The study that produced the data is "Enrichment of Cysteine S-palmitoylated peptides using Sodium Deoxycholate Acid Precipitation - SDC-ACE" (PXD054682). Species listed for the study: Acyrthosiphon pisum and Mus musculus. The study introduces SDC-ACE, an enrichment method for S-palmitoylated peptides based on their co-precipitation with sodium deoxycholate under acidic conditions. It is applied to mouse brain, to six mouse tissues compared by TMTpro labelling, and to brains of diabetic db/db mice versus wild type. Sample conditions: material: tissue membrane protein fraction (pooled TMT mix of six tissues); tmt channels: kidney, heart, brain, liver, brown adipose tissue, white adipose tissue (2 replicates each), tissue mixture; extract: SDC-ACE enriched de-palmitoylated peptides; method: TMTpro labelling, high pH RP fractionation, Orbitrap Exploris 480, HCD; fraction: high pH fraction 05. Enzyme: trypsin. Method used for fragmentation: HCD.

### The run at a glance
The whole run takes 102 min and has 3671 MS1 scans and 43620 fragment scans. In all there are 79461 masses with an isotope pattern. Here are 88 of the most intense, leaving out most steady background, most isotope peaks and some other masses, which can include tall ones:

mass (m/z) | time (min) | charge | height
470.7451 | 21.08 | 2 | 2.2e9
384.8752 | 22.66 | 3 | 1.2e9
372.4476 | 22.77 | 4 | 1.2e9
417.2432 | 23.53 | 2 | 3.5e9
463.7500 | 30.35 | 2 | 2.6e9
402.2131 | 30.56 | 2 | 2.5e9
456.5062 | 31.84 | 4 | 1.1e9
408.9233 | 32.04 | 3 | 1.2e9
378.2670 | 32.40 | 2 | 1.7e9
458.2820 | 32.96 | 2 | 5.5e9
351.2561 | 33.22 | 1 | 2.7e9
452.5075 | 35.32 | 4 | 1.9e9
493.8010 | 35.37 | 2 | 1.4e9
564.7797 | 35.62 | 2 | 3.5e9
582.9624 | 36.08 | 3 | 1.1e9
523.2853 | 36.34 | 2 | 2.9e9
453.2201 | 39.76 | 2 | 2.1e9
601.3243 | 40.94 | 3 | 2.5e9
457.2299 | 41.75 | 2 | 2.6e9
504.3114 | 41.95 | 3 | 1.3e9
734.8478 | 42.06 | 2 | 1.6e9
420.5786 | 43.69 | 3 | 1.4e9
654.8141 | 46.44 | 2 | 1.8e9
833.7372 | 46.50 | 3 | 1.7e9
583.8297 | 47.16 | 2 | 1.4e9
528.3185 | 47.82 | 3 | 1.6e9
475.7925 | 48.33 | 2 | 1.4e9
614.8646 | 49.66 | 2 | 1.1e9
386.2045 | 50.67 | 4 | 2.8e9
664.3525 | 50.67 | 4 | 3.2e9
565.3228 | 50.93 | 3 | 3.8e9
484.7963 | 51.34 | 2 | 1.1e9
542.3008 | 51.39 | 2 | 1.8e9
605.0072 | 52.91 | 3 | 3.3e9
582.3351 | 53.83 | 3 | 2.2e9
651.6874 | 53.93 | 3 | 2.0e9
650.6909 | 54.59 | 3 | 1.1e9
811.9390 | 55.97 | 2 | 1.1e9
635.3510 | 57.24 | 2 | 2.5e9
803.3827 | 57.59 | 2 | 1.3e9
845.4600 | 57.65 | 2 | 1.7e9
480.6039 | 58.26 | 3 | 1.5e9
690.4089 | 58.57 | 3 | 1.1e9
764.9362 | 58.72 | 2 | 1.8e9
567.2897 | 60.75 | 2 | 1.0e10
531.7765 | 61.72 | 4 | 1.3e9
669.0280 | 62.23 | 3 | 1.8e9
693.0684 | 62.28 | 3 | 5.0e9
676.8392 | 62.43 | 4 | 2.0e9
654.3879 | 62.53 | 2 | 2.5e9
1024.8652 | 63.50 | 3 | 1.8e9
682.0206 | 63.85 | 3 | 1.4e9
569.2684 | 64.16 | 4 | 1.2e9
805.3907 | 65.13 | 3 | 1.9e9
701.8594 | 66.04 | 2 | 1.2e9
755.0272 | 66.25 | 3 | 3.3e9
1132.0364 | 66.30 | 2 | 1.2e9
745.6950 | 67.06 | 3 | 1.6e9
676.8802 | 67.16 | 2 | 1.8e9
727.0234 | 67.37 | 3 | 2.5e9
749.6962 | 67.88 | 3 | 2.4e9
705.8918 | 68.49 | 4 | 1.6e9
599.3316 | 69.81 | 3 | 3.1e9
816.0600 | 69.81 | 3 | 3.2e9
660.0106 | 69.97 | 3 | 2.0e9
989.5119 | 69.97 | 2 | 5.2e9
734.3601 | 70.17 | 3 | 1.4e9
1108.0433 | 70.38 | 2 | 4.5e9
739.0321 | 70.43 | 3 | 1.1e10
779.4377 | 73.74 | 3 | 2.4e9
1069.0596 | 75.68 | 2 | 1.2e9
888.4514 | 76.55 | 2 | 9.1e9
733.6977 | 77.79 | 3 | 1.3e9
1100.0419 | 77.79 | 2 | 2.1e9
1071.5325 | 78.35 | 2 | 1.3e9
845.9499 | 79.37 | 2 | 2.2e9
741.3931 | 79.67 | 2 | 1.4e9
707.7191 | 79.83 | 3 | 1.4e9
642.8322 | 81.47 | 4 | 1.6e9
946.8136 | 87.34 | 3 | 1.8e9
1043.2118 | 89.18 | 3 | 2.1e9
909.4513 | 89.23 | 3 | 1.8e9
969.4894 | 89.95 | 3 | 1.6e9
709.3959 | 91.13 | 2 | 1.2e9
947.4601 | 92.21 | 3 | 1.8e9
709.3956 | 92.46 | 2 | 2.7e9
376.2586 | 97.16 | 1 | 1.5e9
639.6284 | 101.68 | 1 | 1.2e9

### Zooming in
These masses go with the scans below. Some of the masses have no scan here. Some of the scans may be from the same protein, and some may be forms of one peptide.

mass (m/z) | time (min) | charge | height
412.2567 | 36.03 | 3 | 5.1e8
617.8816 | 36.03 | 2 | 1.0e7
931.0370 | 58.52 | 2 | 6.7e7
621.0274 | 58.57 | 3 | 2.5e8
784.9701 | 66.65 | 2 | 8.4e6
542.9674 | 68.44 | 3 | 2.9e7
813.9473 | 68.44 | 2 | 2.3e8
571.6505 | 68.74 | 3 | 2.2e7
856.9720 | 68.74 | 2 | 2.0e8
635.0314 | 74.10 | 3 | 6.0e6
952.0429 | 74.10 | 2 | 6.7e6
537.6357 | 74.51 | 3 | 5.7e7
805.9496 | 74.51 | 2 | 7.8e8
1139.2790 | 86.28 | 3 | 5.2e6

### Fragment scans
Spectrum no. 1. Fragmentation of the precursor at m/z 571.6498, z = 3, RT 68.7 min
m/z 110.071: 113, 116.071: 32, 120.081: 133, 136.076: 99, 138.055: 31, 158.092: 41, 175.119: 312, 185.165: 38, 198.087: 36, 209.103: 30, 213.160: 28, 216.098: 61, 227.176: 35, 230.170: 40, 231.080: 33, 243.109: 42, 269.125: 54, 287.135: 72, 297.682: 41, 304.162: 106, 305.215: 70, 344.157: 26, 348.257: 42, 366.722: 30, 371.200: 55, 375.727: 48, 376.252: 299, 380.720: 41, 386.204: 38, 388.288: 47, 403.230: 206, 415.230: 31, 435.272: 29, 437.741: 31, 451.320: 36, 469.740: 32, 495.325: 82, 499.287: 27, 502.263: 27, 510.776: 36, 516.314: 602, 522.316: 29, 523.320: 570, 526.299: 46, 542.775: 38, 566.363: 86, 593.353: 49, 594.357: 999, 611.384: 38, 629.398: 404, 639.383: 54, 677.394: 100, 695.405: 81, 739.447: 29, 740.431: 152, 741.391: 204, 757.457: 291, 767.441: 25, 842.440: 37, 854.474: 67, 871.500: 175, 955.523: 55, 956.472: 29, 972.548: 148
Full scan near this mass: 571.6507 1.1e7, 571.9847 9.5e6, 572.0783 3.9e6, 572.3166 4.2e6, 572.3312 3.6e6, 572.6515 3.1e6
Fragment matches: Imm-F at 120.081; y1-NH3 at 158.092; y1 at 175.119; int. LV-CO at 185.165; int. TN-H2O at 198.087; int. LV at 213.160; int. TN at 216.098; int. IL at 227.176; int. NQ at 243.109; y2-NH3 at 287.135; y2 at 304.162; whole tag at 305.215; int. TNQ at 344.157; a1 at 348.257; b1 at 376.252; y3-NH3 at 386.204; y3 at 403.230; a2 at 495.325; y4-NH3 at 499.287; y4 at 516.314; b2 at 523.320; a3 at 566.363; b3 at 594.357; y5-H2O at 611.384; y5 at 629.398; b4-CH4SO at 677.394; y6-H2O at 739.447; y6-NH3 at 740.431; b4 at 741.391; y6 at 757.457; b5 at 842.440; y7-NH3 at 854.474; y7 at 871.500; y8-NH3 at 955.523; y8 at 972.548
Interpretation: [TMTpro]-AFAM[Oxidation]TNQILVER, very strong
From: Carbamoyl-phosphate synthase [ammonia], mitochondrial (Cps1, Q8C196)

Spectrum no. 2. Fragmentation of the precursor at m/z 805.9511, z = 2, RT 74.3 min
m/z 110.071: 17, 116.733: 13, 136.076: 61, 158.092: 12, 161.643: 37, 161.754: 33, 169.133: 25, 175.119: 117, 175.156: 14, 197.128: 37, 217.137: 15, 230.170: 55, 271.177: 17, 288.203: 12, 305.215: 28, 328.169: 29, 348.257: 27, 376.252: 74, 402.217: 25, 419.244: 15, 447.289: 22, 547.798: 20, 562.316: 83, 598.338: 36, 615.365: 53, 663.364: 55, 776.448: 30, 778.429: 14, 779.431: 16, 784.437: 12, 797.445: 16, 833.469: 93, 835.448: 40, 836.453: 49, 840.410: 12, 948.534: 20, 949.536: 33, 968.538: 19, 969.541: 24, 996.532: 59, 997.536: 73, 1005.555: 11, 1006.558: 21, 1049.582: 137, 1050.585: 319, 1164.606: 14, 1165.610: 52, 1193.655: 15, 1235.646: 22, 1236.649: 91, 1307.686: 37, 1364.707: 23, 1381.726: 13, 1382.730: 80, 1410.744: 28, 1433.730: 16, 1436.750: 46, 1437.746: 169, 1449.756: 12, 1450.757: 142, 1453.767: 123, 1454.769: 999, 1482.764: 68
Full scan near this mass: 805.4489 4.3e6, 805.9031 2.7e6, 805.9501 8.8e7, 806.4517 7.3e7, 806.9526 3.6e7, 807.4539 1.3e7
Fragment matches: Imm-Y at 136.076; y1-NH3 at 158.092; y1 at 175.119; y2-NH3 at 271.177; y2 at 288.203; whole tag at 305.215; int. PVM at 328.169; a1 at 348.257; b1 at 376.252; y3-NH3 at 402.217; y3 at 419.244; b2 at 447.289; b3 at 562.316; y5-NH3 at 598.338; y5 at 615.365; b4 at 663.364; b5 at 776.448; y6 at 778.429; b6 at 833.469; y7 at 835.448; y8 at 948.534; a7 at 968.538; b7 at 996.532; b7 13C at 997.536; y9 at 1049.582; y10 at 1164.606; y11 at 1235.646
Interpretation: [TMTpro]-AADTIGYPVMIR, very strong
From: Carbamoyl-phosphate synthase [ammonia], mitochondrial (Cps1, Q8C196)

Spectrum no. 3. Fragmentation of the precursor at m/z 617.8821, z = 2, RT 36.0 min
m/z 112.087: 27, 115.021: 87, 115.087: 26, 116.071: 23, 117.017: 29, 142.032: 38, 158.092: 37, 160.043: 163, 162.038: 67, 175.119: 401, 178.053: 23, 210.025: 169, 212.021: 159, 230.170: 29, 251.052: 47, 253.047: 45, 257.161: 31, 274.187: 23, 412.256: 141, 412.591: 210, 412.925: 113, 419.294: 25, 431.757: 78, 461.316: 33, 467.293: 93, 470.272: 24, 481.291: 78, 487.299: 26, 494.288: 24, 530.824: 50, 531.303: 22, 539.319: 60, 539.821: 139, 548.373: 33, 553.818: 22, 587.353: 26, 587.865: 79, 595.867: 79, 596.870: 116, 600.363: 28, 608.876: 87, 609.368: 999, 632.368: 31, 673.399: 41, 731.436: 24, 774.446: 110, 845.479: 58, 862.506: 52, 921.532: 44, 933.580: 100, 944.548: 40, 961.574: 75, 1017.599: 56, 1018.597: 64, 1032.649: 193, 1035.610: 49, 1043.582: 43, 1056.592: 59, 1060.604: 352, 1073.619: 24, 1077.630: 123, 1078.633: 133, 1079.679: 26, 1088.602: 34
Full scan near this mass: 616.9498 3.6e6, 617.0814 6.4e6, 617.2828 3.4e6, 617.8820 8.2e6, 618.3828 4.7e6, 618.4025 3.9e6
Fragment matches: Imm-R-NH3 at 112.087; y1-NH3 at 158.092; y1 at 175.119; y2-NH3 at 257.161; y2 at 274.187; int. VNVV at 412.256; b5++ at 431.757; b1 at 461.316; y4-NH3 at 470.272; b6++ at 481.291; y4 at 487.299; b7++ at 530.824; precursor-H2O++ at 608.876; precursor-NH3++ at 609.368; b3-NH3 at 632.368; y6 at 673.399; b4-NH3 at 731.436; y7 at 774.446; b5-NH3 at 845.479; b5 at 862.506; a6 at 933.580; b6-NH3 at 944.548; b6 at 961.574
Interpretation: [TMTpro]-RTSVNVVR, very strong
From: Carbamoyl-phosphate synthase [ammonia], mitochondrial (Cps1, Q8C196)

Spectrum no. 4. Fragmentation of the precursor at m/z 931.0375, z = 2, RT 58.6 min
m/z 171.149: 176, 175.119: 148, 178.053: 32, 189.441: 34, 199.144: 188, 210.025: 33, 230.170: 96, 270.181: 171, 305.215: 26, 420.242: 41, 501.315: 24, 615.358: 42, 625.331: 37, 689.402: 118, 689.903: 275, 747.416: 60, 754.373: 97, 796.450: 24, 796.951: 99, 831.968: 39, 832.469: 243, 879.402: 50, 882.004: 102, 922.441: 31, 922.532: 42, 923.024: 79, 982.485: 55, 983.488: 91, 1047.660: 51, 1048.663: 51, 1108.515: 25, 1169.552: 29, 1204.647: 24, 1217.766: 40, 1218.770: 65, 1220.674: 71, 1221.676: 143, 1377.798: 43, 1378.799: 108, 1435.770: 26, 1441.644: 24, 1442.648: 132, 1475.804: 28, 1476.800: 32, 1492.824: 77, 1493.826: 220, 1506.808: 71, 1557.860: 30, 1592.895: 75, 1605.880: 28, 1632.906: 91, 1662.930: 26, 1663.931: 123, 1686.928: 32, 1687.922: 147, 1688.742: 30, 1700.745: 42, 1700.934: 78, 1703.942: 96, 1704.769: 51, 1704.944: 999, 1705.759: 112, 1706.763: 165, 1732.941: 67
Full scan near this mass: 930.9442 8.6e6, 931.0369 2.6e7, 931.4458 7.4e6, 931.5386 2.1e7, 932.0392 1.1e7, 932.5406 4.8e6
Fragment matches: a2 at 171.149; y1 at 175.119; b2 at 199.144; b3 at 270.181; whole tag at 305.215; y4 at 501.315; y5 at 615.358; y9++ at 689.402; y11++ at 796.450; y12++ at 831.968; precursor-NH3++ at 922.532; y6 at 1047.660; y6 13C at 1048.663; y8 at 1217.766; y9 at 1377.798; y10-NH3 at 1475.804; y10-NH3 13C at 1476.800; y10 at 1492.824; y12 at 1662.930
Interpretation: VVAVDC[Carbamidomethyl]GIK[TMTpro]NNVIR, very strong
From: Carbamoyl-phosphate synthase [ammonia], mitochondrial (Cps1, Q8C196)

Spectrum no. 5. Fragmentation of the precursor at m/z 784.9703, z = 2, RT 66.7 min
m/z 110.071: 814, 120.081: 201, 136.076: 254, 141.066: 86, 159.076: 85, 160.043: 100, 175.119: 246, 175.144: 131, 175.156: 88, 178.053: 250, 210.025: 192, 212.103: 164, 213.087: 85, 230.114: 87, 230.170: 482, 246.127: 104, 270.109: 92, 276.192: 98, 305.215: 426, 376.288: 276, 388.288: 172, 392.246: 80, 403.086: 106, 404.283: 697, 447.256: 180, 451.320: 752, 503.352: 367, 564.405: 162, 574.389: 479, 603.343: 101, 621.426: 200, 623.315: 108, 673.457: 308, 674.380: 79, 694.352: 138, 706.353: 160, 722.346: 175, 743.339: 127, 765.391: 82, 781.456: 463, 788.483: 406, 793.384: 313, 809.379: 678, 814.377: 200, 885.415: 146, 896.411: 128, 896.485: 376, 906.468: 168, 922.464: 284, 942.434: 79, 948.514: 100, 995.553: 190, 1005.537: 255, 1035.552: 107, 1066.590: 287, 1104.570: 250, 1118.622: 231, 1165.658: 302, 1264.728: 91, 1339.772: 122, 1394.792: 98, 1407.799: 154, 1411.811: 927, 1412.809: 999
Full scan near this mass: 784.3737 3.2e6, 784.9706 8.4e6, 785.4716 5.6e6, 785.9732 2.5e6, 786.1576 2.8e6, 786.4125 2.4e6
Fragment matches: whole tag at 305.215; a1 at 376.288; b1 at 404.283; y1 at 451.320; b2 at 503.352; y2 at 564.405; b3 at 574.389; y3 at 621.426; b4 at 673.457; y4 at 781.456; b5 at 788.483; y5 at 896.485; b6 at 948.514; y6 at 995.553; b7 at 1005.537; y7 at 1066.590; b8 at 1118.622; y8 at 1165.658
Interpretation: [TMTpro]-VVAVDC[Carbamidomethyl]GIK[TMTpro], very strong
From: Carbamoyl-phosphate synthase [ammonia], mitochondrial (Cps1, Q8C196)

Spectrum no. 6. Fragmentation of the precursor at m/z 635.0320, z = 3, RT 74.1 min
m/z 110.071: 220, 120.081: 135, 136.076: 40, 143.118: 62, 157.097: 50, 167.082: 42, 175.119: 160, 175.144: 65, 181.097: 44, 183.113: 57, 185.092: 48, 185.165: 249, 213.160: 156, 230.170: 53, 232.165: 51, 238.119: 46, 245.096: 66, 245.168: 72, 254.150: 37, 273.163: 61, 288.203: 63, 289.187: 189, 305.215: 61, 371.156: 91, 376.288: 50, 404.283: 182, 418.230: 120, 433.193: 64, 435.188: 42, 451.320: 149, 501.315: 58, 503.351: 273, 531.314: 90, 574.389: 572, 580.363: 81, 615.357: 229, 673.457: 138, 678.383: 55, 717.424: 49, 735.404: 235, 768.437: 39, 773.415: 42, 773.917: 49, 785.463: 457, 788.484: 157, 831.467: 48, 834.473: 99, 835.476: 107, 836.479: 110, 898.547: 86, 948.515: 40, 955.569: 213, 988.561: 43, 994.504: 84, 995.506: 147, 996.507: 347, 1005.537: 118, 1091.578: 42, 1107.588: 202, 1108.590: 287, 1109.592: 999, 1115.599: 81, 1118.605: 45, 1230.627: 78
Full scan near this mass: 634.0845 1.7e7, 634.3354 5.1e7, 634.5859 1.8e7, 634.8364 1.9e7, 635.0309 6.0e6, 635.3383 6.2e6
Compared with scan 4, this peptide measures about 42.01 Da heavier. Recurring here: scan 4's y1, y4 and y5.
Fragment matches: Imm-K(ac) at 143.118; y1 at 175.119; y2 at 288.203; whole tag at 305.215; a1 at 376.288; b1 at 404.283; y4 at 501.315; b2 at 503.351; b3 at 574.389; y5 at 615.357; b4 at 673.457; y6-NH3 at 768.437; y6 at 785.463; b5 at 788.484; y7 at 898.547; b6 at 948.515; y8 at 955.569; b7 at 1005.537; y9 at 1115.599; y10 at 1230.627
Interpretation: [TMTpro]-VVAVDC[Carbamidomethyl]GIK[Acetyl]NNVIR, strong
From: Carbamoyl-phosphate synthase [ammonia], mitochondrial (Cps1, Q8C196)

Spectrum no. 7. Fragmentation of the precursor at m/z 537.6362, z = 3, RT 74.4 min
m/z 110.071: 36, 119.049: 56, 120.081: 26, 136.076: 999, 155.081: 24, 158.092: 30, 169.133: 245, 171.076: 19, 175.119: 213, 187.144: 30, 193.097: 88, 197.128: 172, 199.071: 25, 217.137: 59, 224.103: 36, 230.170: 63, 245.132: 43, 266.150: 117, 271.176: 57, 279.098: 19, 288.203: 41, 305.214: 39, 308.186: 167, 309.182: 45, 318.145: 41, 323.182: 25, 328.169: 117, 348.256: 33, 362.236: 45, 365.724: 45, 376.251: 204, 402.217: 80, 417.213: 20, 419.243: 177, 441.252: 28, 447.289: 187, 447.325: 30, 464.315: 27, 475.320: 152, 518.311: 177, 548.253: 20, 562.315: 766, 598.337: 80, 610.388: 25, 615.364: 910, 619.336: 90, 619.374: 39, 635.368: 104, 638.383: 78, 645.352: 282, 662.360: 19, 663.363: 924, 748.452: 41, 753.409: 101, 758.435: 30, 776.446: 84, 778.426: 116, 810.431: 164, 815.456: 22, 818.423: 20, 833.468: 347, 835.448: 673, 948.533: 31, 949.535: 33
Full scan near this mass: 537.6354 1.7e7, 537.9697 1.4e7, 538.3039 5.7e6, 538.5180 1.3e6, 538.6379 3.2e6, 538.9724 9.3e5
The same neutral mass as scan 2, at another charge and at about the same time. The peaks in common include that scan's b6, y1, y2, y3, y5, y6, y7 and y8.
Fragment matches: Imm-Y at 136.076; y1-NH3 at 158.092; int. PV-CO at 169.133; y1 at 175.119; int. PV at 197.128; int. MI-CO at 217.137; int. MI at 245.132; y2-NH3 at 271.176; y2 at 288.203; whole tag at 305.214; y5++ at 308.186; int. GYP at 318.145; int. PVM at 328.169; a1 at 348.256; b1 at 376.251; y3-NH3 at 402.217; int. GYPV at 417.213; y3 at 419.243; int. PVMI at 441.252; b2 at 447.289; y4 at 518.311; b3 at 562.315; y5-NH3 at 598.337; y5 at 615.364; a4 at 635.368; b4-H2O at 645.352; b4 at 663.363; a5 at 748.452; b5-H2O at 758.435; b5 at 776.446; y6 at 778.426; b6-H2O at 815.456; y7-NH3 at 818.423; b6 at 833.468; y7 at 835.448; y8 at 948.533; y8 13C at 949.535
Interpretation: [TMTpro]-AADTIGYPVMIR, very strong
From: Carbamoyl-phosphate synthase [ammonia], mitochondrial (Cps1, Q8C196)

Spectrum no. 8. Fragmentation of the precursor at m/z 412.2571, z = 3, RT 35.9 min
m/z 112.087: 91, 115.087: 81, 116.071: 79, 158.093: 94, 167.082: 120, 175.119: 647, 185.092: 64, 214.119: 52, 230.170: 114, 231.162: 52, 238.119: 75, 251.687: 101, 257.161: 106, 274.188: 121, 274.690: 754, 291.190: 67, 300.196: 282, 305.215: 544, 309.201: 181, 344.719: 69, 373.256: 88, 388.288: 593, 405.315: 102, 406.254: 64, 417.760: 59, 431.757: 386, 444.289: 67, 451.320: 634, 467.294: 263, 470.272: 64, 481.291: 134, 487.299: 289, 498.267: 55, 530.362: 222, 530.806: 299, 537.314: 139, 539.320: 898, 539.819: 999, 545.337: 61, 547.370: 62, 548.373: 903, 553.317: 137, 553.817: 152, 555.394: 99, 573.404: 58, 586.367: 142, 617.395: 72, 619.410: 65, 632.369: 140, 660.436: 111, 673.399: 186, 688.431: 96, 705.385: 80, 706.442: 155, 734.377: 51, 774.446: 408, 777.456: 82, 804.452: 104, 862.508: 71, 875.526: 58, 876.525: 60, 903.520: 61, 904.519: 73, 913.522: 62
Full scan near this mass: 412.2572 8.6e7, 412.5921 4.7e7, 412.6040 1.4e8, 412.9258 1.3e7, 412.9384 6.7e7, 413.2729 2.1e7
Same neutral mass as scan 3, at another charge and at about the same time. Recurring here: scan 3's b5, b5++, b6++, y1, y2, y4, y6 and y7.
Fragment matches: Imm-R-NH3 at 112.087; y1-NH3 at 158.093; y1 at 175.119; b1++ at 231.162; y2-NH3 at 257.161; y2 at 274.188; whole tag at 305.215; y3 at 373.256; precursor-H2O+++ at 406.254; b5++ at 431.757; y4-NH3 at 470.272; b6++ at 481.291; y4 at 487.299; b2-NH3 at 545.337; y5 at 586.367; b3-NH3 at 632.369; y6 at 673.399; y7 at 774.446; b5 at 862.508
Interpretation: [TMTpro]-RTSVNVVR, very strong
From: Carbamoyl-phosphate synthase [ammonia], mitochondrial (Cps1, Q8C196)

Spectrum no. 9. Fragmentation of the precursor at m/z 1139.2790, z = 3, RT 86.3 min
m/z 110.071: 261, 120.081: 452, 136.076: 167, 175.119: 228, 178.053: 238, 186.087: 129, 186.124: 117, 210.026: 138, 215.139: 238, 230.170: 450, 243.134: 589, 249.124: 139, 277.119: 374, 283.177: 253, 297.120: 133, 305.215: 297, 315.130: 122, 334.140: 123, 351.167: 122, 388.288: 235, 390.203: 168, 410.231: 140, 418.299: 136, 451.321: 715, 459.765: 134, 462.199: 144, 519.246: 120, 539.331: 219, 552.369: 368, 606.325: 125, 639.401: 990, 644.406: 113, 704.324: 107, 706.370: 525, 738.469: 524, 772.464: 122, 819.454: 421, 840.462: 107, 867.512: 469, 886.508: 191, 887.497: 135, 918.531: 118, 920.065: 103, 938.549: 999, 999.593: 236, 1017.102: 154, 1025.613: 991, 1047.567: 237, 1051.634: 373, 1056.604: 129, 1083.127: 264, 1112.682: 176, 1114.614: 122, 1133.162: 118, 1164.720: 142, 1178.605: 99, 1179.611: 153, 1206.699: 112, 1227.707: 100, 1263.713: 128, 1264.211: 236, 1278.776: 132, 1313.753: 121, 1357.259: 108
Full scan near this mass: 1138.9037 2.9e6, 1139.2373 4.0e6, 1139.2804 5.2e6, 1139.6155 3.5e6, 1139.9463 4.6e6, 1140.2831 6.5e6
Fragment matches: Imm-F at 120.081; int. GQ at 186.087; a2 at 215.139; b2 at 243.134; int. EF-CO at 249.124; int. EF at 277.119; int. EGQ-H2O at 297.120; whole tag at 305.215; int. EGQ at 315.130; int. FEG at 334.140; b3 at 390.203; y1 at 451.321; int. FEGQ at 462.199; b4 at 519.246; y2 at 552.369; y3 at 639.401; int. PNK[TMTpro] at 644.406; b6 at 704.324; y4 at 738.469; int. PNK[TMTpro]Q at 772.464; y5 at 867.512; int. PNK[TMTpro]QN at 886.508; y11++ at 920.065; y6 at 938.549; int. PNK[TMTpro]QNL at 999.593; y13-NH3++ at 1017.102; y13++ at 1025.613; y7 at 1051.634; y14++ at 1083.127; y8 at 1164.720; y17++ at 1263.713; y17++ 13C at 1264.211
Interpretation: IEFEGQSVDFVDPNK[TMTpro]QNLIAEVSTK[TMTpro], very strong
From: Carbamoyl-phosphate synthase [ammonia], mitochondrial (Cps1, Q8C196)

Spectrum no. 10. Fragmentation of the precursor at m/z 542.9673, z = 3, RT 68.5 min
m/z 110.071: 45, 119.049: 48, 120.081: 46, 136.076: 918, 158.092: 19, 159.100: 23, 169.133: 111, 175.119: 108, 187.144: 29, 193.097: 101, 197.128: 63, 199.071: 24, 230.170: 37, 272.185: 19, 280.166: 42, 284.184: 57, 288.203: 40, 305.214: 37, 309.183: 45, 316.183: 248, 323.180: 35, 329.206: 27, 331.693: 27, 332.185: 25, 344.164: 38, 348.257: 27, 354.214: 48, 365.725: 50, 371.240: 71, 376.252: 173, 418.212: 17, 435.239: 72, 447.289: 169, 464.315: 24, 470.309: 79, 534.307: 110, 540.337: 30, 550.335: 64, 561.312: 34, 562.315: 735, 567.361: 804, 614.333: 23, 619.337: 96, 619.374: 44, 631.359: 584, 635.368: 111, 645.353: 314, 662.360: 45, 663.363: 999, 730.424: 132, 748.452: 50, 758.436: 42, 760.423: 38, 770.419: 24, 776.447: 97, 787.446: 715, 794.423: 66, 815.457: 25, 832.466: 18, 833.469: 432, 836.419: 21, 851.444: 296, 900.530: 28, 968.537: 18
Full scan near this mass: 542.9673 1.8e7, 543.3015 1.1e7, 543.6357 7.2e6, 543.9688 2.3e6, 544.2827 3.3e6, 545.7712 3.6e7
Relative to scan 2, the neutral mass is about 15.99 Da heavier. Recurring here: that scan's b1, b2, b3, b4, b5, b6, y1 and y2. Shifted by that mass: that scan's y3 to 435.239, y5 to 631.359, y6 to 794.423, y7 to 851.444.
Fragment matches: Imm-Y at 136.076; y1-NH3 at 158.092; int. PV-CO at 169.133; y1 at 175.119; int. PV at 197.128; y5-CH4SO++ at 284.184; y2 at 288.203; whole tag at 305.214; y5++ at 316.183; int. PVM[Oxidation] at 344.164; a1 at 348.257; y3-CH4SO at 371.240; b1 at 376.252; y3-NH3 at 418.212; y3 at 435.239; b2 at 447.289; y4-CH4SO at 470.309; y4 at 534.307; b3 at 562.315; y5-CH4SO at 567.361; y5-NH3 at 614.333; y5 at 631.359; a4 at 635.368; b4-H2O at 645.353; b4 at 663.363; y6-CH4SO at 730.424; a5 at 748.452; b5-H2O at 758.436; b5 at 776.447; y7-CH4SO at 787.446; y6 at 794.423; b6-H2O at 815.457; b6 at 833.469; y7 at 851.444; y8-CH4SO at 900.530
Interpretation: [TMTpro]-AADTIGYPVM[Oxidation]IR, very strong
From: Carbamoyl-phosphate synthase [ammonia], mitochondrial (Cps1, Q8C196)

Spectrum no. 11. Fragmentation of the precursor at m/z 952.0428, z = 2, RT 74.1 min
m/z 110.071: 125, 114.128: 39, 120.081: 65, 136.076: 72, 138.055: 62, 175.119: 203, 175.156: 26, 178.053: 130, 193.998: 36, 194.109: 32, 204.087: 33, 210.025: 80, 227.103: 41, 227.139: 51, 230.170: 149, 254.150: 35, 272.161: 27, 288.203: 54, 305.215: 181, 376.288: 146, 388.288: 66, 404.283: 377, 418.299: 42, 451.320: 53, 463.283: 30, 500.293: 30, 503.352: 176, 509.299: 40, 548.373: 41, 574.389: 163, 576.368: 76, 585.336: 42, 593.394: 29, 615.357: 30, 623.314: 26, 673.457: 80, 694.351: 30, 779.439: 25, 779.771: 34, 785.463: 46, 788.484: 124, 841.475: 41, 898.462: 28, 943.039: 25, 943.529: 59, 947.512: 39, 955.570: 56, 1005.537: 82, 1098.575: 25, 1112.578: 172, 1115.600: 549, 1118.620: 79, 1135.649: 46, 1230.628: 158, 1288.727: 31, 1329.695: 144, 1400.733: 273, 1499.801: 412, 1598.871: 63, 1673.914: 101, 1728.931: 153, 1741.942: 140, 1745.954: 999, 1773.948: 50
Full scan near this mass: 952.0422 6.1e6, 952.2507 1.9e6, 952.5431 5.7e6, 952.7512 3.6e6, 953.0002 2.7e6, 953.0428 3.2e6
The same neutral mass as scan 6, at another charge and at about the same time. Recurring here: that scan's b7, y1, y2, y5, y6, y8, y9 and y10.
Fragment matches: y1 at 175.119; y2 at 288.203; whole tag at 305.215; a1 at 376.288; b1 at 404.283; b2 at 503.352; b3 at 574.389; y5 at 615.357; b4 at 673.457; y6 at 785.463; b5 at 788.484; precursor-H2O++ at 943.039; precursor-NH3++ at 943.529; y8 at 955.570; b7 at 1005.537; y9-NH3 at 1098.575; y9 at 1115.600; b8 at 1118.620; y10 at 1230.628; b9 at 1288.727; y11 at 1329.695; y12 at 1400.733; y13 at 1499.801
Interpretation: [TMTpro]-VVAVDC[Carbamidomethyl]GIK[Acetyl]NNVIR, strong
From: Carbamoyl-phosphate synthase [ammonia], mitochondrial (Cps1, Q8C196)

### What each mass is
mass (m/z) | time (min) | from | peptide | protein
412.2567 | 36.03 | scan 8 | [TMTpro]-RTSVNVVR | Cps1
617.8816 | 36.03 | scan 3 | [TMTpro]-RTSVNVVR | Cps1
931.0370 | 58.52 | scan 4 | VVAVDC[Carbamidomethyl]GIK[TMTpro]NNVIR | Cps1
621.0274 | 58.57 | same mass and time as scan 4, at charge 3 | VVAVDC[Carbamidomethyl]GIK[TMTpro]NNVIR | Cps1
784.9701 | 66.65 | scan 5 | [TMTpro]-VVAVDC[Carbamidomethyl]GIK[TMTpro] | Cps1
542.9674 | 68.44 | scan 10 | [TMTpro]-AADTIGYPVM[Oxidation]IR | Cps1
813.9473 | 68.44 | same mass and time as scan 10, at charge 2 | [TMTpro]-AADTIGYPVM[Oxidation]IR | Cps1
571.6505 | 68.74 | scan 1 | [TMTpro]-AFAM[Oxidation]TNQILVER | Cps1
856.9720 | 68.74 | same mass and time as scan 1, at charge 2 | [TMTpro]-AFAM[Oxidation]TNQILVER | Cps1
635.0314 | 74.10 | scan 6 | [TMTpro]-VVAVDC[Carbamidomethyl]GIK[Acetyl]NNVIR | Cps1
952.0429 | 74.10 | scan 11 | [TMTpro]-VVAVDC[Carbamidomethyl]GIK[Acetyl]NNVIR | Cps1
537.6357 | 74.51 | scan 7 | [TMTpro]-AADTIGYPVMIR | Cps1
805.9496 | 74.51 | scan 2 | [TMTpro]-AADTIGYPVMIR | Cps1
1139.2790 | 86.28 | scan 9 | IEFEGQSVDFVDPNK[TMTpro]QNLIAEVSTK[TMTpro] | Cps1

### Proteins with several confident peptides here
- Scans 1, 2, 3, 4, 5, 6, 7, 8, 9, 10 and 11: 6 peptides of Carbamoyl-phosphate synthase [ammonia], mitochondrial (Cps1, Q8C196). These scans cover residues 183-207, 220-233, 576-587, 613-624 and 682-689 of its 1500 residues.